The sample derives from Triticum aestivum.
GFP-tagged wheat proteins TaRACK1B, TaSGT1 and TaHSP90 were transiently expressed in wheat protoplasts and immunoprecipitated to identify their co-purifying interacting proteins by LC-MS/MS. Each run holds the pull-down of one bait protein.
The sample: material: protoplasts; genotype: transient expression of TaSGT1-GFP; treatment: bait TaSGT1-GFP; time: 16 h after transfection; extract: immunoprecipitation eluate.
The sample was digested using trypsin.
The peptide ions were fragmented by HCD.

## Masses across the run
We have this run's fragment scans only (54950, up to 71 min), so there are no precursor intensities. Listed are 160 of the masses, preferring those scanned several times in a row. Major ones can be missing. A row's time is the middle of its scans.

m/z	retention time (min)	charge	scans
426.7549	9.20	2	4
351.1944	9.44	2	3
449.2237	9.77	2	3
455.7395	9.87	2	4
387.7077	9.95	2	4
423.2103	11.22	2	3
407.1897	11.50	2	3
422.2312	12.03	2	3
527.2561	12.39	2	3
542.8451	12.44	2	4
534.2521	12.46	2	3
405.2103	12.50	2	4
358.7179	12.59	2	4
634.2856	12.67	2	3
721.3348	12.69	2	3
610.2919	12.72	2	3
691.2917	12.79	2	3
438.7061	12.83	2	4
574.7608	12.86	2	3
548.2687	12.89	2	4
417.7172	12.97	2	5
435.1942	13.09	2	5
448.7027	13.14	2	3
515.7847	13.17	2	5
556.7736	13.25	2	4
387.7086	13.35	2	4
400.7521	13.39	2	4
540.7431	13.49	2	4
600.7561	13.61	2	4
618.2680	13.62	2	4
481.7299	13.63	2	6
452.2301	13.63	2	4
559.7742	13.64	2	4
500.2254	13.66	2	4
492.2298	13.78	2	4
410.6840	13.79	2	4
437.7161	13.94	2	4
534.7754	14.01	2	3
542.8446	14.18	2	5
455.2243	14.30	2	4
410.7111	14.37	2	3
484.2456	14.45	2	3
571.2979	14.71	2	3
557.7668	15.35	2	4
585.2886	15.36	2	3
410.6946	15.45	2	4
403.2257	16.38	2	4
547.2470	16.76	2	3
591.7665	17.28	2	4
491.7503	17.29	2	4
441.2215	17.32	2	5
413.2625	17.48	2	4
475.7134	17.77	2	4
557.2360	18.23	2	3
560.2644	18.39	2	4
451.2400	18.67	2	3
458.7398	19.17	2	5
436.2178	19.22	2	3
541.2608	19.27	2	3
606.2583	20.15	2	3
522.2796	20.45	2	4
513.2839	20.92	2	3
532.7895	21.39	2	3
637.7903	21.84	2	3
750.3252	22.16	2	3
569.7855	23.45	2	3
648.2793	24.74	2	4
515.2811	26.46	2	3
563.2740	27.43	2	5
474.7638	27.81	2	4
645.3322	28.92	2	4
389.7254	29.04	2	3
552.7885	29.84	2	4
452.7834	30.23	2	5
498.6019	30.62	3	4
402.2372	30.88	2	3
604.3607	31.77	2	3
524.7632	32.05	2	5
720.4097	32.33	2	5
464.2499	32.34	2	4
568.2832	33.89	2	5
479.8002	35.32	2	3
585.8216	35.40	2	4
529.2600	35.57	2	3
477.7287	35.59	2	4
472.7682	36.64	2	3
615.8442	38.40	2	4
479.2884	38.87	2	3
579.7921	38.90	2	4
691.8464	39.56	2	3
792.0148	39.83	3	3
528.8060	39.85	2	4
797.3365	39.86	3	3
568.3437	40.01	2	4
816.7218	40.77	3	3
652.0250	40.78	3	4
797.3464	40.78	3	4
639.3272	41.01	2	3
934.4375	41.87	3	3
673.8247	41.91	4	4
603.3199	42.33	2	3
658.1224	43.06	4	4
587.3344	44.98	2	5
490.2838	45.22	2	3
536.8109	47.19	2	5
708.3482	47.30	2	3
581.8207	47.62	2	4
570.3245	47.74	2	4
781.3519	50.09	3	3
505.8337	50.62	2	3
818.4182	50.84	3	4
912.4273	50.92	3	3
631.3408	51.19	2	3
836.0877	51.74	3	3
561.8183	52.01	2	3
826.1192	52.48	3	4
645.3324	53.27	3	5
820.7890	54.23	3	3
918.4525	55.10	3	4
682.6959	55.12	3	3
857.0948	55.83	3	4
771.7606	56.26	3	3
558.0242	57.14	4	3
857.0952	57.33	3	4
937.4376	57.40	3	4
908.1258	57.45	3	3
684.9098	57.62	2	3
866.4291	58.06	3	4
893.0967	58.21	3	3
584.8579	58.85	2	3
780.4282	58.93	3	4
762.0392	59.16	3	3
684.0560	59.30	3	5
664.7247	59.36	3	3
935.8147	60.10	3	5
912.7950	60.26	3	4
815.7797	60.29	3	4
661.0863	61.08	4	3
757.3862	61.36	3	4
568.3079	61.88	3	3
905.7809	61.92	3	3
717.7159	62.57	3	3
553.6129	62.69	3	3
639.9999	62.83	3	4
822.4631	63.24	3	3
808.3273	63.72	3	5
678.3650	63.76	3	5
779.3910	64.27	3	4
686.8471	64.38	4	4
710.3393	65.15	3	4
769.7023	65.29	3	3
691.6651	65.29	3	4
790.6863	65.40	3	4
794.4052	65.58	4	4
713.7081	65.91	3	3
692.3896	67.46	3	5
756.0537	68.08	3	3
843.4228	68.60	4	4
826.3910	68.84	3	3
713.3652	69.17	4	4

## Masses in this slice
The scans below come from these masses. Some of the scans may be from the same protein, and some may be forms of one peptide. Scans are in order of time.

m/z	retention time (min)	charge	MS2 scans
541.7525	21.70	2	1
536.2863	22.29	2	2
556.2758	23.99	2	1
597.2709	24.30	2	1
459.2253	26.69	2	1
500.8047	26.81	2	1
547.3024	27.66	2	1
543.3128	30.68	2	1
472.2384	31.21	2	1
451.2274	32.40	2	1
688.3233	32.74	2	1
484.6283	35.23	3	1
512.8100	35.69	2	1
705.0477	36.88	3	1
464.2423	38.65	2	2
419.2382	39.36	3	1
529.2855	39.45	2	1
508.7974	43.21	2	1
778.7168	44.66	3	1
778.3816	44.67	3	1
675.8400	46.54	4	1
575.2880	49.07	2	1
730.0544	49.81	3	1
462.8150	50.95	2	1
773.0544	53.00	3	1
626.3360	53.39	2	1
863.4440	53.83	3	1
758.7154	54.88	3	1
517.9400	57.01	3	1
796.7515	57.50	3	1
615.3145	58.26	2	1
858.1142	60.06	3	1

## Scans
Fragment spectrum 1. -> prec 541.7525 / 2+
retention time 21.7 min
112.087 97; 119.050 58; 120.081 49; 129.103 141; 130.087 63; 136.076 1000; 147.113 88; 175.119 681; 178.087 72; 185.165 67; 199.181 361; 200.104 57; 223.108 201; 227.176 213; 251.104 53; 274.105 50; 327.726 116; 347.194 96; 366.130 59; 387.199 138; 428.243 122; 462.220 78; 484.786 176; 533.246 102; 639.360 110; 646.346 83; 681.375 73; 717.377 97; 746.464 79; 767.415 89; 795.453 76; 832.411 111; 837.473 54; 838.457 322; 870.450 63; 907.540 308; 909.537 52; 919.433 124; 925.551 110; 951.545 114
Labelled peaks: 129.103 is y1-H2O, 130.087 is y1-NH3, 136.076 is Y immonium, 147.113 is y1, 223.108 is a2, 251.104 is b2, 274.105 is int. SDA, 347.194 is y3, 366.130 is b3, 462.220 is y4, 533.246 is y5, 646.346 is y6, 717.377 is y7, 832.411 is y8, 919.433 is y9
First choice: YSDALADAEK
Posterior probability: 0.99
From: Hsp70-Hsp90 organizing protein (HOP, F8RP11)

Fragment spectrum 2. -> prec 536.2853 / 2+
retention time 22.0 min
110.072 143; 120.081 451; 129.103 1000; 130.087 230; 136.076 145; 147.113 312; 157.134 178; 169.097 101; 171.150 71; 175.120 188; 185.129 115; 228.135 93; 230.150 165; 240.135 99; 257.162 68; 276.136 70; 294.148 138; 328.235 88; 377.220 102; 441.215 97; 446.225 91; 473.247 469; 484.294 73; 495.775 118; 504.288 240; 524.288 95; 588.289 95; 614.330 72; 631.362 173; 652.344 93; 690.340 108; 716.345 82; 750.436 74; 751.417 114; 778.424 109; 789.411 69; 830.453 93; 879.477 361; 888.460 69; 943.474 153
Labelled peaks: 120.081 is F immonium, 129.103 is y1-H2O, 130.087 is y1-NH3, 147.113 is y1, 169.097 is b2-NH3, 228.135 is int. GAV, 230.150 is y2-CH4SO, 240.135 is b3-NH3, 257.162 is b3, 276.136 is y2-H2O, 294.148 is y2, 377.220 is y3-CH4SO, 441.215 is y3, 484.294 is b5, 504.288 is precursor-CH4SO++, 524.288 is y4-CH4SO, 588.289 is y4, 614.330 is b6-NH3, 631.362 is b6, 652.344 is y5-CH4SO, 716.345 is y5, 750.436 is a7, 751.417 is y6-CH4SO, 778.424 is b7, 879.477 is y8-CH4SO, 943.474 is y8
First choice: KGAVQFFM(ox)K
Posterior probability: 0.99
From: Hsp70-Hsp90 organizing protein (HOP, F8RP11)

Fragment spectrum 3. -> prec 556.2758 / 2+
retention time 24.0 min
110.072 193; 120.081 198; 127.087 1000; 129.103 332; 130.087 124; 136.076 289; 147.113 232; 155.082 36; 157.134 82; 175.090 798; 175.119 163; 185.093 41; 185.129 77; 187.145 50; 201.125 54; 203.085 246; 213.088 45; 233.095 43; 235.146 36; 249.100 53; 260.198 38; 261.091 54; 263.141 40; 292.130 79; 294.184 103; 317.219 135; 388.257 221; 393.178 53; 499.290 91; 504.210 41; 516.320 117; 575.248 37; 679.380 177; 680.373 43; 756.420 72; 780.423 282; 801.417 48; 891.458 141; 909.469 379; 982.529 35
Labelled peaks: 129.103 is y1-H2O, 130.087 is y1-NH3, 136.076 is Y immonium, 147.113 is y1, 175.090 is a2, 203.085 is b2, 233.095 is int. ME-CO, 260.198 is y2, 261.091 is int. ME, 292.130 is int. YQ, 317.219 is y3, 388.257 is y4, 393.178 is int. TYQ, 499.290 is y5-NH3, 516.320 is y5, 679.380 is y6, 780.423 is y7, 891.458 is y8-H2O, 909.469 is y8
First choice: AMETYQAGLK
Posterior probability: 0.99
From: Hsp70-Hsp90 organizing protein (HOP, F8RP11)

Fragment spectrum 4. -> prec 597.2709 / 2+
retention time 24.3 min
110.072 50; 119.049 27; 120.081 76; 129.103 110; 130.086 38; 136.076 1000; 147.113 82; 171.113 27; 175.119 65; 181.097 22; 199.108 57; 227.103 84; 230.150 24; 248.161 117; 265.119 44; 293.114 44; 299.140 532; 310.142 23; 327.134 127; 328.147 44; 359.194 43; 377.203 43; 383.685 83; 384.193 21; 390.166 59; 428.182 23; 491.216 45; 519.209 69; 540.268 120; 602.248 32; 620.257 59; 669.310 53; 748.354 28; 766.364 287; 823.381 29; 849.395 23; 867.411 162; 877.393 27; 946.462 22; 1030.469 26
Labelled peaks: no ion series assigned
First choice: none found

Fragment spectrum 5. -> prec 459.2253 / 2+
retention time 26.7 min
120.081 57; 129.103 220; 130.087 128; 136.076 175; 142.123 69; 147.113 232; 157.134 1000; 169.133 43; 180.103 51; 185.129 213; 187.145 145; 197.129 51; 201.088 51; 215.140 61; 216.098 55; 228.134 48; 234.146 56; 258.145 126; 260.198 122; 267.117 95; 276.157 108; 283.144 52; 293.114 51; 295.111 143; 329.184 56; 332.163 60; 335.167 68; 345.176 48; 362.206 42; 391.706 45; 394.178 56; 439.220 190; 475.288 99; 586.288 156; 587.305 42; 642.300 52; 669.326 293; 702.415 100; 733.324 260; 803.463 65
Labelled peaks: 120.081 is F immonium, 129.103 is y1-H2O, 130.087 is y1-NH3, 136.076 is Y immonium, 147.113 is y1, 157.134 is a2, 185.129 is b2, 258.145 is y2-H2O, 267.117 is int. M(ox)F-CO, 276.157 is y2, 293.114 is int. YE, 295.111 is int. M(ox)F, 332.163 is b3, 439.220 is y3, 586.288 is y4, 642.300 is b5, 669.326 is y5-CH4SO, 733.324 is y5
First choice: AIM(ox)FYEK
Posterior probability: 0.99
From: lactoylglutathione lyase (CFC21_110008, A0A9R1MMJ6)
Further peaks fit a co-eluting peptide: LTNILQSK (2+), giving 215.140 is b2, 234.146 is y2, 329.184 is b3, 362.206 is y3, 475.288 is y4, 702.415 is y6, 803.463 is y7

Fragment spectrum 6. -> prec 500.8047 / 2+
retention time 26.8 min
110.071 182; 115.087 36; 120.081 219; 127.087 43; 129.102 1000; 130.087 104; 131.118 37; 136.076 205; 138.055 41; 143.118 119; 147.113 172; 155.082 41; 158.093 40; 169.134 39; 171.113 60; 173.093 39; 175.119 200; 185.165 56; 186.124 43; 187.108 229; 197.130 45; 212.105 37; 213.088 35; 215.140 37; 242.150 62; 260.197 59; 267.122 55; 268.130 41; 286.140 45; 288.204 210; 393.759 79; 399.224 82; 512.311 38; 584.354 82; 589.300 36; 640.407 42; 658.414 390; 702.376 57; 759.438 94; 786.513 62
Labelled peaks: 129.102 is y1-H2O, 130.087 is y1-NH3, 147.113 is y1, 187.108 is a2, 260.197 is y2, 268.130 is int. PTS-H2O, 286.140 is int. PTS, 393.759 is y7++, 399.224 is int. PTSL, 512.311 is int. PTSLL, 640.407 is y6-H2O, 658.414 is y6, 786.513 is y7
First choice: DVKPTSLLK
Posterior probability: 0.99
From: CCR4-NOT transcription complex subunit 1 (CFC21_059713, A0A9R1GQR2)

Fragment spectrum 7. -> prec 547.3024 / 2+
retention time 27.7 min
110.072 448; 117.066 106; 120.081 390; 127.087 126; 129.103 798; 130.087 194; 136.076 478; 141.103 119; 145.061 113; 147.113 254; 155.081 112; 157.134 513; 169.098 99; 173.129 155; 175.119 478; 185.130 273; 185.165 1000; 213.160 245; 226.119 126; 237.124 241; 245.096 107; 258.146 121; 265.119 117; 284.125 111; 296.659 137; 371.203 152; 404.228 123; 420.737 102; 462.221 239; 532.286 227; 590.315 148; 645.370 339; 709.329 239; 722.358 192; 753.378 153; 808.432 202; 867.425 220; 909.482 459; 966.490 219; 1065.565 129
Labelled peaks: 136.076 is Y immonium, 157.134 is a2, 175.119 is y1, 185.130 is b2, 404.228 is y4, 532.286 is y5, 645.370 is y6, 808.432 is y7, 909.482 is y8
First choice: AITYLQSAAR
Posterior probability: 0.99
From: AAA+ ATPase domain-containing protein (LOC123111058, A0A1D5YUV5)

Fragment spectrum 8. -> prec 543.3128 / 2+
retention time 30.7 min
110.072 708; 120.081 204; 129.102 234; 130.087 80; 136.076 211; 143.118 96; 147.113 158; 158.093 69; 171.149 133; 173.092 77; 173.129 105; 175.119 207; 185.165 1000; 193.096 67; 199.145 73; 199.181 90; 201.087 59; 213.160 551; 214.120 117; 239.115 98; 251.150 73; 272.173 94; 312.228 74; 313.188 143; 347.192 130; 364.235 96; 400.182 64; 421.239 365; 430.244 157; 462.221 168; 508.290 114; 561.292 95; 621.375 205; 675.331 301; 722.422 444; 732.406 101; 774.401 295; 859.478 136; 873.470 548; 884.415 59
Labelled peaks: 129.102 is y1-H2O, 130.087 is y1-NH3, 147.113 is y1, 171.149 is int. VV-CO, 173.092 is int. AE-CO, 185.165 is a2, 199.145 is int. VV, 201.087 is int. AE, 213.160 is b2, 214.120 is int. VN, 312.228 is b3, 313.188 is int. VVN, 347.192 is y3, 400.182 is int. NVDA, 462.221 is y4, 561.292 is y5, 675.331 is y6, 774.401 is y7, 873.470 is y8
First choice: VIVVNVDAEK
Posterior probability: 0.99
From: S1 motif domain-containing protein (CFC21_074950, A0A9R1HNS1)

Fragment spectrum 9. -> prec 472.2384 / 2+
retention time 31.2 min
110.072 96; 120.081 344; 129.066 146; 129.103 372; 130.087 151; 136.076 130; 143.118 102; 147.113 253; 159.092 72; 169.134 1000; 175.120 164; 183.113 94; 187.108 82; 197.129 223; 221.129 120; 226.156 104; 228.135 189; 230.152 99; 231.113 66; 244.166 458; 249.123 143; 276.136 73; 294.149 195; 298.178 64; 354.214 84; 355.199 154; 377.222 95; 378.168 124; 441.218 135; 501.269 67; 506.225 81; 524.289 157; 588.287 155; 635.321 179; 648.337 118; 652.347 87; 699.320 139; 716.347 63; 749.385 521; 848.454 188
Compared with scan 2, the neutral mass is about 128.09 Da lighter. The peaks in common include scan 2's y1, y2, y3, y4 and y5. Moved by the same mass: that scan's b3 to 129.066 (b2 here).
Labelled peaks: 120.081 is F immonium, 129.066 is b2, 129.103 is y1-H2O, 130.087 is y1-NH3, 147.113 is y1, 228.135 is b3, 230.152 is y2-CH4SO, 276.136 is y2-H2O, 294.149 is y2, 377.222 is y3-CH4SO, 441.218 is y3, 524.289 is y4-CH4SO, 588.287 is y4, 652.347 is y5-CH4SO, 699.320 is y5-NH3, 716.347 is y5
First choice: GAVQFFM(ox)K
Posterior probability: 0.99
From: Hsp70-Hsp90 organizing protein (HOP, F8RP11)

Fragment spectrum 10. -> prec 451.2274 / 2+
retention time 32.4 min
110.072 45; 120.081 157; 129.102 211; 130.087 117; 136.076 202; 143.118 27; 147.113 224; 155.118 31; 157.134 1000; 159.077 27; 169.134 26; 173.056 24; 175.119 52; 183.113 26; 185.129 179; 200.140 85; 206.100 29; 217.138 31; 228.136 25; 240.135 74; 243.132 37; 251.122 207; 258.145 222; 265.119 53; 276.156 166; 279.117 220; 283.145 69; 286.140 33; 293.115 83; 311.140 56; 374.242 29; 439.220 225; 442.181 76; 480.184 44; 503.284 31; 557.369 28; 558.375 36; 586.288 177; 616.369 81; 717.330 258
Compared with scan 5, this peptide measures about 16.00 Da lighter. The peaks in common include that scan's b2, y1, y2, y3 and y4. Shifted by that mass: that scan's y5 to 717.330.
Labelled peaks: 120.081 is F immonium, 129.102 is y1-H2O, 130.087 is y1-NH3, 136.076 is Y immonium, 147.113 is y1, 157.134 is a2, 185.129 is b2, 251.122 is int. MF-CO, 258.145 is y2-H2O, 265.119 is int. YE-CO, 276.156 is y2, 279.117 is int. MF, 283.145 is int. FY-CO, 293.115 is int. YE, 311.140 is int. FY, 439.220 is y3, 442.181 is int. MFY, 586.288 is y4, 717.330 is y5
First choice: AIMFYEK
Posterior probability: 0.99
From: lactoylglutathione lyase (CFC21_110008, A0A9R1MMJ6)

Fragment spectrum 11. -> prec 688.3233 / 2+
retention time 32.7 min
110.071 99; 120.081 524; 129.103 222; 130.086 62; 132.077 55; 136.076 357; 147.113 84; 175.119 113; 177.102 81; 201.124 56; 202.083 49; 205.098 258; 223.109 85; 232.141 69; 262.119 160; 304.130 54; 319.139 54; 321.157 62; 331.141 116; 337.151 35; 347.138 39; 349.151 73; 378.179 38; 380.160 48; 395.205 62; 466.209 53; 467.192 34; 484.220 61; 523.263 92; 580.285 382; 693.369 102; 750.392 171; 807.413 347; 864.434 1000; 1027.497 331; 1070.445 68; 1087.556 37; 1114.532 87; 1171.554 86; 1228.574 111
Labelled peaks: 120.081 is F immonium, 136.076 is Y immonium, 175.119 is y1, 177.102 is a2, 202.083 is int. GGS, 205.098 is b2, 232.141 is y2, 262.119 is b3, 321.157 is a4, 331.141 is b4-H2O, 349.151 is b4, 378.179 is y3-NH3, 395.205 is y3, 523.263 is y5, 580.285 is y6, 693.369 is y7, 750.392 is y8, 807.413 is y9, 864.434 is y10, 1027.497 is y11, 1114.532 is y12, 1171.554 is y13, 1228.574 is y14
First choice: FGGSYGGGLGGAYGR
Posterior probability: 0.99
From: RRM domain-containing protein (LOC123138129, A0A3B6PRC9)

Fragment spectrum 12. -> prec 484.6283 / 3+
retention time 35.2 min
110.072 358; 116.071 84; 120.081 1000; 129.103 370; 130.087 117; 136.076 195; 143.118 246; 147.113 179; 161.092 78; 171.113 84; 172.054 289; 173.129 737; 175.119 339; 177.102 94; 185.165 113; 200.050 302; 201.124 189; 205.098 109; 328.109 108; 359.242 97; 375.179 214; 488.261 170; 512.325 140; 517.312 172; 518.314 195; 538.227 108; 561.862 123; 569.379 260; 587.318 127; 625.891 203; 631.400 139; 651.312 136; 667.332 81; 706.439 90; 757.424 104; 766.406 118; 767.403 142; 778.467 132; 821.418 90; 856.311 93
Labelled peaks: 110.072 is H immonium, 136.076 is Y immonium, 175.119 is y1, 359.242 is y3, 569.379 is y5, 706.439 is y6
First choice: KVIELYHPLALR
Posterior probability: 0.90
From: cysteine--tRNA ligase (CFC21_073214, A0A9R1HJW8)

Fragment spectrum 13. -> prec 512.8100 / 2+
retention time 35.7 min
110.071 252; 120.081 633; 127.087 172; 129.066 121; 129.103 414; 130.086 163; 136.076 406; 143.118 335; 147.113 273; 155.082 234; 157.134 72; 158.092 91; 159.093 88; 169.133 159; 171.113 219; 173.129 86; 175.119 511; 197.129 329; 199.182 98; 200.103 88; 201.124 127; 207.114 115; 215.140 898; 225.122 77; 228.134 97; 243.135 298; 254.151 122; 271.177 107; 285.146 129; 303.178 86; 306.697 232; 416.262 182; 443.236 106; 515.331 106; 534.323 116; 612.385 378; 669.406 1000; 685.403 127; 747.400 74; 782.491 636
Labelled peaks: 127.087 is int. GP-CO, 143.118 is int. IG-CO, 155.082 is int. GP, 158.092 is y1-NH3, 169.133 is int. PV-CO, 171.113 is int. IG, 175.119 is y1, 197.129 is int. PV, 215.140 is a2, 225.122 is b2-H2O, 243.135 is b2, 254.151 is int. GPV, 303.178 is y2, 306.697 is y5++, 416.262 is y3, 515.331 is y4, 612.385 is y5, 669.406 is y6, 782.491 is y7
First choice: EIIGPVIQR
Posterior probability: 0.99
From: a variant or close relative of CCR4-NOT transcription complex subunit 1 (CFC21_059713, A0A9R1GQR2)

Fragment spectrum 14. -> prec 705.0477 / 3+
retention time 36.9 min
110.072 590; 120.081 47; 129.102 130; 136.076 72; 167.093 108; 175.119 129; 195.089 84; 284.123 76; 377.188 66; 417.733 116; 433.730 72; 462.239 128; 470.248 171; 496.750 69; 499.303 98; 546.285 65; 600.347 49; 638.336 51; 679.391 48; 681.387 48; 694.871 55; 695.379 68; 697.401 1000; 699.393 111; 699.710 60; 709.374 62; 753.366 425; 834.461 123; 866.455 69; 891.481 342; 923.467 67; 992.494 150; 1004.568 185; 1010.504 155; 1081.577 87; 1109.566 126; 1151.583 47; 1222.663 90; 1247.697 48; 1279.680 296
Labelled peaks: 110.072 is H immonium, 167.093 is int. GH-CO, 175.119 is y1, 195.089 is int. GH, 284.123 is int. PAD, 377.188 is b9++, 417.733 is y7++, 433.730 is b10++, 462.239 is b11++, 470.248 is b6, 496.750 is b12-H2O++, 499.303 is y4, 546.285 is b13-H2O++, 600.347 is y5, 638.336 is b8, 679.391 is y6-H2O, 697.401 is y6, 753.366 is b9, 834.461 is y7, 866.455 is b10, 891.481 is y8, 923.467 is b11, 992.494 is b12-H2O, 1004.568 is y9, 1010.504 is b12, 1081.577 is a13, 1109.566 is b13, 1222.663 is b14, 1247.697 is y12, 1279.680 is b15
First choice: RGGAGAPADLGSVLGHPTPNLR
Posterior probability: 0.99
From: non-specific serine/threonine protein kinase (LOC123046692, A0A3B6CCT4)

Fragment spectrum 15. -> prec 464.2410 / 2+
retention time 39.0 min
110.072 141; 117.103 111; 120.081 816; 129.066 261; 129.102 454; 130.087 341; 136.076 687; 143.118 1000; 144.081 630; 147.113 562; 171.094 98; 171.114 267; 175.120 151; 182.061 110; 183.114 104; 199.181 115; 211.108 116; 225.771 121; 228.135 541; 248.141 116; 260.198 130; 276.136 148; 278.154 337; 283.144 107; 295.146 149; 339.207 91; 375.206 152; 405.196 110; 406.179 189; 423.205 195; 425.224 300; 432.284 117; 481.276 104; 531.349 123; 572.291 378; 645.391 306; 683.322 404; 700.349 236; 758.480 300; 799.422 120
Relative to scan 9, the neutral mass is about 15.99 Da lighter. Recurring here: scan 9's b2, b3 and y1. Moved by the same mass: scan 9's y2 to 278.154, y3 to 425.224, y4 to 572.291, y5 to 700.349.
Labelled peaks: 120.081 is F immonium, 129.066 is b2, 129.102 is y1-H2O, 130.087 is y1-NH3, 143.118 is int. AV-CO, 147.113 is y1, 171.114 is int. AV, 228.135 is b3, 248.141 is int. QF-CO, 276.136 is int. QF, 278.154 is y2, 295.146 is int. FF, 375.206 is int. VQF, 423.205 is int. QFF, 425.224 is y3, 572.291 is y4, 683.322 is y5-NH3, 700.349 is y5, 799.422 is y6
First choice: GAVQFFMK
Posterior probability: 0.99
From: Hsp70-Hsp90 organizing protein (HOP, F8RP11)

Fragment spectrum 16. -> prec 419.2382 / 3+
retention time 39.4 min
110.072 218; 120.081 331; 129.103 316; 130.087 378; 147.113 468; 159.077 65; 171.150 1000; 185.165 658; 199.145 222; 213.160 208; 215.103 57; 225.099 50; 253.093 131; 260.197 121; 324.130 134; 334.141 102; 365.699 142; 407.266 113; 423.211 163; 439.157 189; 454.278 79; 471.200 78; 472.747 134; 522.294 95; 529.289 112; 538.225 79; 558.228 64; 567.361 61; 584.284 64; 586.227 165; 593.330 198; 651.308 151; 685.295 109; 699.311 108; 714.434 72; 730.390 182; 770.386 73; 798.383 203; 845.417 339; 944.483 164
Labelled peaks: 110.072 is H immonium, 120.081 is F immonium, 129.103 is y1-H2O, 130.087 is y1-NH3, 147.113 is y1, 171.150 is a2, 185.165 is int. VL-CO, 199.145 is b2, 213.160 is int. VL, 215.103 is int. VD, 225.099 is int. DH-CO, 253.093 is int. DH, 260.197 is y2, 324.130 is int. DHA, 334.141 is int. ADF, 365.699 is y6++, 407.266 is y3, 423.211 is y7++, 439.157 is int. DHAD, 471.200 is int. HADF, 472.747 is y8++, 522.294 is y4, 529.289 is y9++, 593.330 is y5, 730.390 is y6, 845.417 is y7, 944.483 is y8
First choice: VVLVDHADFLK
Posterior probability: 0.99
From: lactoylglutathione lyase (CFC21_110008, A0A9R1MMJ6)

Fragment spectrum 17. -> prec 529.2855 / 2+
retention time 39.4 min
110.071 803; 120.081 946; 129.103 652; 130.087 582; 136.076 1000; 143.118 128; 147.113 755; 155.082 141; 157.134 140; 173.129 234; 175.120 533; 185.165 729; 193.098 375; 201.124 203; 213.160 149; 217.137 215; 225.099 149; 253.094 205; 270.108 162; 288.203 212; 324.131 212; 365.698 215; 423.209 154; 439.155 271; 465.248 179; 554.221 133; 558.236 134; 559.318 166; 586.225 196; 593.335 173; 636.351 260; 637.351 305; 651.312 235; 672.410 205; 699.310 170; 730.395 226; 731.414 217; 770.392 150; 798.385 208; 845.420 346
Against scan 16, this peptide measures about 198.14 Da lighter. The peaks in common include scan 16's y1, y5, y6, y6++, y7 and y7++.
Labelled peaks: 110.071 is H immonium, 120.081 is F immonium, 129.103 is y1-H2O, 130.087 is y1-NH3, 147.113 is y1, 185.165 is a2, 213.160 is b2, 225.099 is int. DH-CO, 253.094 is int. DH, 324.131 is int. DHA, 365.698 is y6++, 423.209 is y7++, 465.248 is b4, 593.335 is y5, 651.312 is b6, 730.395 is y6, 770.392 is a7, 798.385 is b7, 845.420 is y7
First choice: LVDHADFLK
Posterior probability: 0.99
From: lactoylglutathione lyase (CFC21_110008, A0A9R1MMJ6)

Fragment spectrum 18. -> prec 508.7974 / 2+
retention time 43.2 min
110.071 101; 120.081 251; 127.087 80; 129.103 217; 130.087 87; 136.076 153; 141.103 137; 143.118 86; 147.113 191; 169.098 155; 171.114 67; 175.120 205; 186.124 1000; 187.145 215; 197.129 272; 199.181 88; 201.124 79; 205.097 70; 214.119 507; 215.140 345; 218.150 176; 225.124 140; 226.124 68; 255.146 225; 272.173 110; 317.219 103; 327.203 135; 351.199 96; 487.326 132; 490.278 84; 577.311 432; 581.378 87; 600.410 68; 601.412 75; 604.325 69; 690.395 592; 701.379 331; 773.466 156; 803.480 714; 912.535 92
Labelled peaks: 120.081 is F immonium, 175.120 is y1, 186.124 is a2, 201.124 is int. LS, 214.119 is b2, 255.146 is y2-NH3, 272.173 is y2, 327.203 is b3, 490.278 is y4, 577.311 is y5, 690.395 is y6, 803.480 is y7
First choice: NVILSAFPR
Posterior probability: 0.95
From: CCR4-NOT transcription complex subunit 1 (CFC21_059713, A0A9R1GQR2)

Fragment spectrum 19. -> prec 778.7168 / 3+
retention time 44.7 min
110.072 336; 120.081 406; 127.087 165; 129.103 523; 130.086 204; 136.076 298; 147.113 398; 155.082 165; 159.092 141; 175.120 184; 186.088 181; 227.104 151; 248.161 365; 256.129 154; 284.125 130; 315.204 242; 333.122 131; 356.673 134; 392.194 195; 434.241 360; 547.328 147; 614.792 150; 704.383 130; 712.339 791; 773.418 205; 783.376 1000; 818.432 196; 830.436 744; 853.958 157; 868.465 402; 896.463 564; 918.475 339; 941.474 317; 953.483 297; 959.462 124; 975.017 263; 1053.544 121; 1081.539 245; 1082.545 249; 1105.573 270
Labelled peaks: 120.081 is F immonium, 127.087 is int. GP-CO, 129.103 is y1-H2O, 130.086 is y1-NH3, 147.113 is y1, 155.082 is int. GP, 159.092 is W immonium, 186.088 is int. GQ, 227.104 is int. PE, 248.161 is y2, 256.129 is int. APS, 284.125 is int. GPE, 333.122 is int. GQM(ox), 356.673 is b8++, 392.194 is b9++, 434.241 is y3, 547.328 is y4, 614.792 is b13++, 712.339 is b8, 773.418 is y6, 783.376 is b9, 830.436 is y7, 868.465 is a10, 896.463 is b10, 941.474 is y8-NH3, 953.483 is b11, 1053.544 is a12, 1081.539 is b12, 1082.545 is b12 M+1, 1105.573 is y9
First choice: RAPSGGADAIGQM(ox)FQGPELWTK picked at isotope +1
Posterior probability: 0.99
From: Hsp70-Hsp90 organizing protein (HOP, F8RP11)

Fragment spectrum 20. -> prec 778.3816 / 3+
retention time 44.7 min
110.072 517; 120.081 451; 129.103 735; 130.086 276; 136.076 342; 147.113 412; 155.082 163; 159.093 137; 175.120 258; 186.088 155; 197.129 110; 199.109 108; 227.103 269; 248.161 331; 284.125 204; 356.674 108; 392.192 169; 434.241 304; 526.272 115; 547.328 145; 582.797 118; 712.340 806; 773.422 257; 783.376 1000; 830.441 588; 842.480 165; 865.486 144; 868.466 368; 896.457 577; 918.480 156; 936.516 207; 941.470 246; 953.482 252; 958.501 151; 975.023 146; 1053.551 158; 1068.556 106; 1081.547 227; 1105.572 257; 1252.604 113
Labelled peaks: 120.081 is F immonium, 129.103 is y1-H2O, 130.086 is y1-NH3, 147.113 is y1, 155.082 is int. GP, 159.093 is W immonium, 186.088 is int. GQ, 199.109 is int. PE-CO, 227.103 is int. PE, 248.161 is y2, 284.125 is int. GPE, 356.674 is b8++, 392.192 is b9++, 434.241 is y3, 526.272 is b6, 547.328 is y4, 712.340 is b8, 773.422 is y6, 783.376 is b9, 830.441 is y7, 868.466 is a10, 896.457 is b10, 941.470 is y8-NH3, 953.482 is b11, 958.501 is y8, 1053.551 is a12, 1081.547 is b12, 1105.572 is y9, 1252.604 is y10
First choice: RAPSGGADAIGQM(ox)FQGPELWTK
Posterior probability: 0.99
From: Hsp70-Hsp90 organizing protein (HOP, F8RP11)

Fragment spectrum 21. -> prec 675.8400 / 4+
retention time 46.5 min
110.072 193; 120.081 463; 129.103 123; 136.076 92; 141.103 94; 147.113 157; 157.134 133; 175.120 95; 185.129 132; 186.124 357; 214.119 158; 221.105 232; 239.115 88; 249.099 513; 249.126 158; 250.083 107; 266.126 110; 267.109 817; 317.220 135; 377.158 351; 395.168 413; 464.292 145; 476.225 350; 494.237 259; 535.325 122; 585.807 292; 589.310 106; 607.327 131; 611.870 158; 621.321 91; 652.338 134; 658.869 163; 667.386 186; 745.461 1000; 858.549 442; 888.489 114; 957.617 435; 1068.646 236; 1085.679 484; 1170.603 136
Labelled peaks: 110.072 is H immonium, 120.081 is F immonium, 136.076 is Y immonium, 175.120 is y1, 249.126 is a2, 585.807 is y10++, 621.321 is y11++, 652.338 is y5, 1170.603 is y10
First choice: FEEAAGHFSDAIALAPANHVLYSNR
Posterior probability: 0.60
From: Hsp70-Hsp90 organizing protein (HOP, F8RP11), if the peptide is right

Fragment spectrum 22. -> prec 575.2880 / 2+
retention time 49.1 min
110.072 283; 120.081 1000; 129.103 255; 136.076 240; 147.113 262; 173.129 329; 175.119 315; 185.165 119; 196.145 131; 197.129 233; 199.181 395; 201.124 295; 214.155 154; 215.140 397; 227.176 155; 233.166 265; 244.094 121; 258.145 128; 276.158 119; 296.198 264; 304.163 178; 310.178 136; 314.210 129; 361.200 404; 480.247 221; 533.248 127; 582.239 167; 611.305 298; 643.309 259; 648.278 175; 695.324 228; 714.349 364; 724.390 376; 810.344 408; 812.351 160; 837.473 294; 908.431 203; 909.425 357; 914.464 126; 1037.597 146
Labelled peaks: 120.081 is F immonium, 175.119 is y1, 214.155 is a2, 361.200 is y2, 533.248 is y4, 648.278 is y5, 908.431 is y7
First choice: QLFIDGDWR
Posterior probability: 0.98
From: betaine-aldehyde dehydrogenase (CFC21_094390, A0A9R1MWC7)
Further peaks fit a co-eluting peptide: LSLLITEAYK (2+), giving 147.113 is y1, 201.124 is b2, 310.178 is y2, 314.210 is b3, 611.305 is y5, 724.390 is y6, 837.473 is y7, 1037.597 is y9

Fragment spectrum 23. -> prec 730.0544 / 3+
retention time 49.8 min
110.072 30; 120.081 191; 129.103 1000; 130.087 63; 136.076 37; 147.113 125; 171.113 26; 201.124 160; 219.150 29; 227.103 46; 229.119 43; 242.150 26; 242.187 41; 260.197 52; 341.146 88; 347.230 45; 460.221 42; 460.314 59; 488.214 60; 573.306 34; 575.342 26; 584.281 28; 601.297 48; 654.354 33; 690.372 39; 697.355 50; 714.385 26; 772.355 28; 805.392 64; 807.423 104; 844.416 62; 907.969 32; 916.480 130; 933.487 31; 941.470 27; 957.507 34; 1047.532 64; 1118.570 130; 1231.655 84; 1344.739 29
Labelled peaks: 120.081 is F immonium, 129.103 is y1-H2O, 130.087 is y1-NH3, 147.113 is y1, 201.124 is a2, 227.103 is int. PE, 229.119 is b2, 242.187 is y2-H2O, 260.197 is y2, 341.146 is int. PEN, 347.230 is y3, 460.314 is y4, 488.214 is int. PENF, 575.342 is y5, 601.297 is int. PENFL, 690.372 is y6, 697.355 is b6, 714.385 is int. PENFLL, 805.392 is y7, 807.423 is b14++, 844.416 is b7, 907.969 is y16-NH3++, 916.480 is y16++, 933.487 is y8, 957.507 is b8, 1047.532 is y9, 1118.570 is y10, 1231.655 is y11, 1344.739 is y12
First choice: DLKPENFLLANKDDDLSLK
Posterior probability: 0.99
From: non-specific serine/threonine protein kinase (LOC123046692, A0A3B6CCT4)

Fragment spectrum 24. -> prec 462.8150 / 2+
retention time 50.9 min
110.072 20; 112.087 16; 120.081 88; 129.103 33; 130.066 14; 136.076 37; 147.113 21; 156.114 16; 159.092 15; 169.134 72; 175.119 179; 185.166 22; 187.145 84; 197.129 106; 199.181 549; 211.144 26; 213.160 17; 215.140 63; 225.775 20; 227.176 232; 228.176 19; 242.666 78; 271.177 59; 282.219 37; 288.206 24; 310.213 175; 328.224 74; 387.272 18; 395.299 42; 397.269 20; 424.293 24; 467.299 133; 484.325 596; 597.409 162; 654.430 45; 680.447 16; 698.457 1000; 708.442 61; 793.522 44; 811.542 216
Labelled peaks: 112.087 is R-NH3 immonium, 169.134 is int. PV-CO, 175.119 is y1, 185.166 is int. VL-CO, 187.145 is int. LT-CO, 197.129 is int. PV, 199.181 is a2, 211.144 is int. LP, 213.160 is int. VL, 215.140 is int. LT, 227.176 is b2, 242.666 is y4++, 271.177 is y2-NH3, 288.206 is y2, 310.213 is b3-H2O, 328.224 is b3, 387.272 is y3, 397.269 is y7-H2O++, 467.299 is y4-NH3, 484.325 is y4, 597.409 is y5, 680.447 is y6-H2O, 698.457 is y6, 811.542 is y7
First choice: ILTLPVLR
Posterior probability: 0.99
From: S1 motif domain-containing protein (CFC21_074950, A0A9R1HNS1)

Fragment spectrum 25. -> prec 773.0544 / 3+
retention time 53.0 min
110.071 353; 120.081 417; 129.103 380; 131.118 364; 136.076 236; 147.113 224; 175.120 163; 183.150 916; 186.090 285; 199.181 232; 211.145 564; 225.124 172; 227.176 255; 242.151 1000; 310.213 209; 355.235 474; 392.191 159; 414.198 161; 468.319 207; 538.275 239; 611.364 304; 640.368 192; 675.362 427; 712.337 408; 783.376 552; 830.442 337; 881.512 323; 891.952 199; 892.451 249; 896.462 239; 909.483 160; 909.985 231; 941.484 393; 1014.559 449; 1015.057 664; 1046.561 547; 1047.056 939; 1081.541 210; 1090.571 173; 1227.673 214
Against scan 20, this peptide measures about 15.98 Da lighter. The peaks in common include scan 20's b8, b9, b9++, b10, b12, y1 and y7.
Labelled peaks: 120.081 is F immonium, 129.103 is y1-H2O, 147.113 is y1, 392.191 is b9++, 712.337 is b8, 783.376 is b9, 830.442 is y7, 896.462 is b10, 941.484 is y8-NH3, 1081.541 is b12
First choice: RAPSGGADAIGQMFQGPELWTK
Posterior probability: 0.90
From: Hsp70-Hsp90 organizing protein (HOP, F8RP11)
Further peaks fit a co-eluting peptide: LQIILENGIPIVSNQVQHSIVDM(ox)RPQK (4+), giving 242.151 is b2, 355.235 is b3, 468.319 is b4, 675.362 is y5, 881.512 is b8

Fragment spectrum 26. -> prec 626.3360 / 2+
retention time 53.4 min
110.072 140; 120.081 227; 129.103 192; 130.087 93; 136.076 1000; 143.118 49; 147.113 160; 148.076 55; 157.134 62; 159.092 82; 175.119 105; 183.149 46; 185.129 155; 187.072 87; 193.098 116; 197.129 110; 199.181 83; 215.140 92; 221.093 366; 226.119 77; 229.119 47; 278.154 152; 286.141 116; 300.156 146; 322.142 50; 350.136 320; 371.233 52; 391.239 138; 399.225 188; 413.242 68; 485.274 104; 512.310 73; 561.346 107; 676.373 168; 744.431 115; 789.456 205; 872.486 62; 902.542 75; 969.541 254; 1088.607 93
Labelled peaks: 129.103 is y1-H2O, 130.087 is y1-NH3, 136.076 is Y immonium, 147.113 is y1, 187.072 is int. GE, 193.098 is a2, 221.093 is b2, 229.119 is int. ID, 278.154 is y2, 286.141 is int. DAV, 300.156 is int. GEI, 322.142 is a3, 350.136 is b3, 391.239 is y3, 399.225 is int. IDAV, 413.242 is int. GEII, 561.346 is y5, 676.373 is y6, 789.456 is y7, 902.542 is y8, 1088.607 is y10
First choice: YGEIIDAVIMK
Posterior probability: 0.99
From: RRM domain-containing protein (LOC123138129, A0A3B6PRC9)

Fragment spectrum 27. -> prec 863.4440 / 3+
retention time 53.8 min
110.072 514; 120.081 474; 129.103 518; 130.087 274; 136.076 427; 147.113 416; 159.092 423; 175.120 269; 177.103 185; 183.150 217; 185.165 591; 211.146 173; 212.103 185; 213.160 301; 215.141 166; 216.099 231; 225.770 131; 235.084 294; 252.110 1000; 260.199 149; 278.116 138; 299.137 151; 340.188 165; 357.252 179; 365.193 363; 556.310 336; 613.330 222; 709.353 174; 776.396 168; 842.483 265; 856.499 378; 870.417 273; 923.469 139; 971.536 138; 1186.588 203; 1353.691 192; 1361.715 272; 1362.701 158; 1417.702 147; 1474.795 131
Labelled peaks: 110.072 is H immonium, 120.081 is F immonium, 129.103 is y1-H2O, 130.087 is y1-NH3, 136.076 is Y immonium, 147.113 is y1, 185.165 is a2, 213.160 is b2, 216.099 is int. GTG, 556.310 is y6, 613.330 is y7, 709.353 is y13++, 776.396 is y8, 923.469 is y9, 1353.691 is y13-CH4SO, 1417.702 is y13
First choice: VLTNTLETADLPHM(ox)LFYGPPGTGK
Posterior probability: 0.90
From: AAA+ ATPase domain-containing protein (LOC123111058, A0A1D5YUV5)

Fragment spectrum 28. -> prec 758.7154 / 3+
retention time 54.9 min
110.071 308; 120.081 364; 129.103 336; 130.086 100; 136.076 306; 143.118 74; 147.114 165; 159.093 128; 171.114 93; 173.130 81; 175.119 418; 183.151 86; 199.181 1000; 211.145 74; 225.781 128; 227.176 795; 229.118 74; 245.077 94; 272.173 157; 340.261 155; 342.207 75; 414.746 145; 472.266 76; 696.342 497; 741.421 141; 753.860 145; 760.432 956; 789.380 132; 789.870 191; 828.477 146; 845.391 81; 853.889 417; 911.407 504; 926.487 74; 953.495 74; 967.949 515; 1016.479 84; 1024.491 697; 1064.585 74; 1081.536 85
Labelled peaks: 175.119 is y1, 199.181 is a2, 227.176 is b2, 229.118 is int. LD, 245.077 is int. DE, 340.261 is b3, 414.746 is y7++, 472.266 is y8++, 696.342 is y12++, 753.860 is y13++, 789.380 is y14++, 828.477 is y7, 845.391 is y15-NH3++, 853.889 is y15++, 911.407 is y16++, 926.487 is y8-NH3, 967.949 is y17++, 1024.491 is y18++
First choice: IIILDEADSMTEDAQNALRR
Posterior probability: 0.99
From: AAA+ ATPase domain-containing protein (LOC123111058, A0A1D5YUV5)

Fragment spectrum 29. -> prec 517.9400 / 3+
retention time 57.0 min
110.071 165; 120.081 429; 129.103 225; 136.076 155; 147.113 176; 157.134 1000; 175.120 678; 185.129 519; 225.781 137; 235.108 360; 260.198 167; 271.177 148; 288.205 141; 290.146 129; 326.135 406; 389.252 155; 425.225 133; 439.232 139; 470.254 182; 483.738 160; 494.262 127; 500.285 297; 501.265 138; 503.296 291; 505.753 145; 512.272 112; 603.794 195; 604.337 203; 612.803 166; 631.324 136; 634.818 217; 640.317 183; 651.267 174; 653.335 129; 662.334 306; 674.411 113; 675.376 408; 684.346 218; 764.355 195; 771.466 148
Labelled peaks: no ion series assigned
First choice: no confident match

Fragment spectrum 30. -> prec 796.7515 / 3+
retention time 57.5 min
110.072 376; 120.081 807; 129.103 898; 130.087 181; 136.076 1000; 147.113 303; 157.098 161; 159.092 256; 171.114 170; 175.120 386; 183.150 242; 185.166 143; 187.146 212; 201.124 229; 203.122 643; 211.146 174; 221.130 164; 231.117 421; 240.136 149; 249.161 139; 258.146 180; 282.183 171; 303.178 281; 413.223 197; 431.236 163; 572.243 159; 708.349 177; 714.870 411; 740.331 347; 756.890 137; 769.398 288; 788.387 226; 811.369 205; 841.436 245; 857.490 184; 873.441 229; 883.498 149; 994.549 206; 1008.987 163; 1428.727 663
Labelled peaks: 110.072 is H immonium, 136.076 is Y immonium, 171.114 is int. LG, 175.120 is y1, 201.124 is int. LS, 203.122 is a2, 231.117 is b2, 413.223 is b4-H2O, 431.236 is b4, 714.870 is y12++, 788.387 is y13++, 841.436 is y15-CH4SO++, 857.490 is y7, 873.441 is y15++, 994.549 is y8, 1428.727 is y12
First choice: MVLSVLGLM(ox)PSSYHEALQQLR
Posterior probability: 0.90
From: cysteine--tRNA ligase (CFC21_073214, A0A9R1HJW8)

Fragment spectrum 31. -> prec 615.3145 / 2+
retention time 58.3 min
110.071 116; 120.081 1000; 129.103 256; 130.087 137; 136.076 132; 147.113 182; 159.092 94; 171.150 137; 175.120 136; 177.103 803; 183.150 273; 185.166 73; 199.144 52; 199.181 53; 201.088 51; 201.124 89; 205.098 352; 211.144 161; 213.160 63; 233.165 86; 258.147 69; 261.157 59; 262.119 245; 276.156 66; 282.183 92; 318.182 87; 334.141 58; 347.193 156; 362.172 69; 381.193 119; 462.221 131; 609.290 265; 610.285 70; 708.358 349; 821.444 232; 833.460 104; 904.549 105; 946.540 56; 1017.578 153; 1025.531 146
Labelled peaks: 120.081 is F immonium, 129.103 is y1-H2O, 130.087 is y1-NH3, 147.113 is y1, 177.103 is a2, 185.166 is int. IV-CO, 201.088 is int. AE, 205.098 is b2, 213.160 is int. IV, 258.147 is y2-H2O, 262.119 is b3, 276.156 is y2, 318.182 is int. GFI, 334.141 is int. FDA, 347.193 is y3, 362.172 is int. VFD, 462.221 is y4, 609.290 is y5, 708.358 is y6, 821.444 is y7, 1025.531 is y9
First choice: GFGFIVFDAEK
Posterior probability: 0.99
From: RRM domain-containing protein (LOC123138129, A0A3B6PRC9)

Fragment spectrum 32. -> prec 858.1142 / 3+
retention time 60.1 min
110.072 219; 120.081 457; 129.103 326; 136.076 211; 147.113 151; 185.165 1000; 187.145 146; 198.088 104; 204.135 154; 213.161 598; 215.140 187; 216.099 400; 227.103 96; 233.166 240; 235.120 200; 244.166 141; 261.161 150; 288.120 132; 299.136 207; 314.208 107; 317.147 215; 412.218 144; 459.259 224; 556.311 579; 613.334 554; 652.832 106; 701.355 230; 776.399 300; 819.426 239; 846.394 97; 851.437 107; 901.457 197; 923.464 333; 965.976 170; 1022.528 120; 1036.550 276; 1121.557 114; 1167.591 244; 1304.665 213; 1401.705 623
Relative to scan 27, the neutral mass is about 15.99 Da lighter. Shared peaks include that scan's b2, y1, y6, y7, y8 and y9. Shifted by that mass, divided by the ion's charge: scan 27's y13 to 1401.705, y13++ to 701.355.
Labelled peaks: 110.072 is H immonium, 120.081 is F immonium, 129.103 is y1-H2O, 136.076 is Y immonium, 147.113 is y1, 185.165 is a2, 187.145 is int. LT-CO, 198.088 is int. TN-H2O, 204.135 is y2, 213.161 is b2, 215.140 is int. LT, 216.099 is int. TN, 233.166 is int. LF-CO, 235.120 is int. PH, 261.161 is int. LF, 288.120 is int. TAD, 299.136 is int. TNT-H2O, 314.208 is b3, 317.147 is int. TNT, 459.259 is y5, 556.311 is y6, 613.334 is y7, 652.832 is y12++, 701.355 is y13++, 776.399 is y8, 901.457 is y17++, 923.464 is y9, 965.976 is y18++, 1022.528 is y19++, 1036.550 is y10, 1121.557 is y21-NH3++, 1167.591 is y11, 1304.665 is y12, 1401.705 is y13
First choice: VLTNTLETADLPHMLFYGPPGTGK
Posterior probability: 0.90
From: AAA+ ATPase domain-containing protein (LOC123111058, A0A1D5YUV5)

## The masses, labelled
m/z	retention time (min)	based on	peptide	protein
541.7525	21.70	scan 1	YSDALADAEK	HOP
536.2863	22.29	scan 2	KGAVQFFM(ox)K	HOP
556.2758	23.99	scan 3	AMETYQAGLK	HOP
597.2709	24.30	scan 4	unknown	-
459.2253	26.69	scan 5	AIM(ox)FYEK	lactoylglutathione lyase (A0A9R1MMJ6)
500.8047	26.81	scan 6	DVKPTSLLK	CCR4-NOT transcription complex subunit 1 (A0A9R1GQR2)
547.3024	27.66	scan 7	AITYLQSAAR	AAA+ ATPase domain-containing protein (A0A1D5YUV5)
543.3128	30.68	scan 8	VIVVNVDAEK	S1 motif domain-containing protein (A0A9R1HNS1)
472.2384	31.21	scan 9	GAVQFFM(ox)K	HOP
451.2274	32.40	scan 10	AIMFYEK	lactoylglutathione lyase (A0A9R1MMJ6)
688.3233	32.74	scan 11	FGGSYGGGLGGAYGR	RRM domain-containing protein (A0A3B6PRC9)
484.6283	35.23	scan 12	KVIELYHPLALR	cysteine--tRNA ligase (A0A9R1HJW8)
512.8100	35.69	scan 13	EIIGPVIQR	a variant or close relative of CCR4-NOT transcription complex subunit 1 (A0A9R1GQR2)
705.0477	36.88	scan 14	RGGAGAPADLGSVLGHPTPNLR	non-specific serine/threonine protein kinase (A0A3B6CCT4)
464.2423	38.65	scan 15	GAVQFFMK	HOP
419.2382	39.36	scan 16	VVLVDHADFLK	lactoylglutathione lyase (A0A9R1MMJ6)
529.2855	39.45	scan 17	LVDHADFLK	lactoylglutathione lyase (A0A9R1MMJ6)
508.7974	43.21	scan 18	NVILSAFPR	CCR4-NOT transcription complex subunit 1 (A0A9R1GQR2)
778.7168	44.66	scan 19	RAPSGGADAIGQM(ox)FQGPELWTK picked at isotope +1	HOP
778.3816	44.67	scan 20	RAPSGGADAIGQM(ox)FQGPELWTK	HOP
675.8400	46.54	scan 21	FEEAAGHFSDAIALAPANHVLYSNR (uncertain)	HOP, if the peptide is right
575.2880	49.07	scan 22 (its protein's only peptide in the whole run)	QLFIDGDWR	betaine-aldehyde dehydrogenase (A0A9R1MWC7) (rests on one peptide)
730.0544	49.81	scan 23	DLKPENFLLANKDDDLSLK	non-specific serine/threonine protein kinase (A0A3B6CCT4)
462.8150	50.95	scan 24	ILTLPVLR	S1 motif domain-containing protein (A0A9R1HNS1)
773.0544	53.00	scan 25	RAPSGGADAIGQMFQGPELWTK	HOP
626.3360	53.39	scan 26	YGEIIDAVIMK	RRM domain-containing protein (A0A3B6PRC9)
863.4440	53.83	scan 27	VLTNTLETADLPHM(ox)LFYGPPGTGK	AAA+ ATPase domain-containing protein (A0A1D5YUV5)
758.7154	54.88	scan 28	IIILDEADSMTEDAQNALRR	AAA+ ATPase domain-containing protein (A0A1D5YUV5)
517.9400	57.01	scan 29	unknown	-
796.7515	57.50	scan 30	MVLSVLGLM(ox)PSSYHEALQQLR	cysteine--tRNA ligase (A0A9R1HJW8)
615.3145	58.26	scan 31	GFGFIVFDAEK	RRM domain-containing protein (A0A3B6PRC9)
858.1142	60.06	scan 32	VLTNTLETADLPHMLFYGPPGTGK	AAA+ ATPase domain-containing protein (A0A1D5YUV5)

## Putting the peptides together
- Scans 1, 2, 3, 9, 15, 19, 20 and 25: 5 peptides of Hsp70-Hsp90 organizing protein (HOP, F8RP11). These scans cover residues 52-61, 123-144, 466-474 and 479-488 of its 581 residues. Scan 21 may belong here too.
- Scans 5, 10, 16 and 17: 3 peptides of lactoylglutathione lyase (CFC21_110008, A0A9R1MMJ6). These scans cover residues 177-183 and 286-296 of its 299 residues.
- Scans 6, 13 and 18: 3 peptides of CCR4-NOT transcription complex subunit 1 (CFC21_059713, A0A9R1GQR2) or of its close relatives.
- Scans 7, 27, 28 and 32: 3 peptides of AAA+ ATPase domain-containing protein (LOC123111058, A0A1D5YUV5). These scans cover residues 32-55, 117-136 and 212-221 of its 339 residues.
- Scans 8 and 24: 2 peptides of S1 motif domain-containing protein (CFC21_074950, A0A9R1HNS1). These scans cover residues 147-154 and 291-300 of its 430 residues.
- Scans 11, 26 and 31: 3 peptides of RRM domain-containing protein (LOC123138129, A0A3B6PRC9). These scans cover residues 33-43, 140-150 and 288-302 of its 373 residues.
- Scans 12 and 30: 2 peptides of cysteine--tRNA ligase (CFC21_073214, A0A9R1HJW8). These scans cover residues 351-362 and 480-500 of its 573 residues.
- Scans 14 and 23: 2 peptides of non-specific serine/threonine protein kinase (LOC123046692, A0A3B6CCT4). These scans cover residues 72-93 and 220-238 of its 559 residues.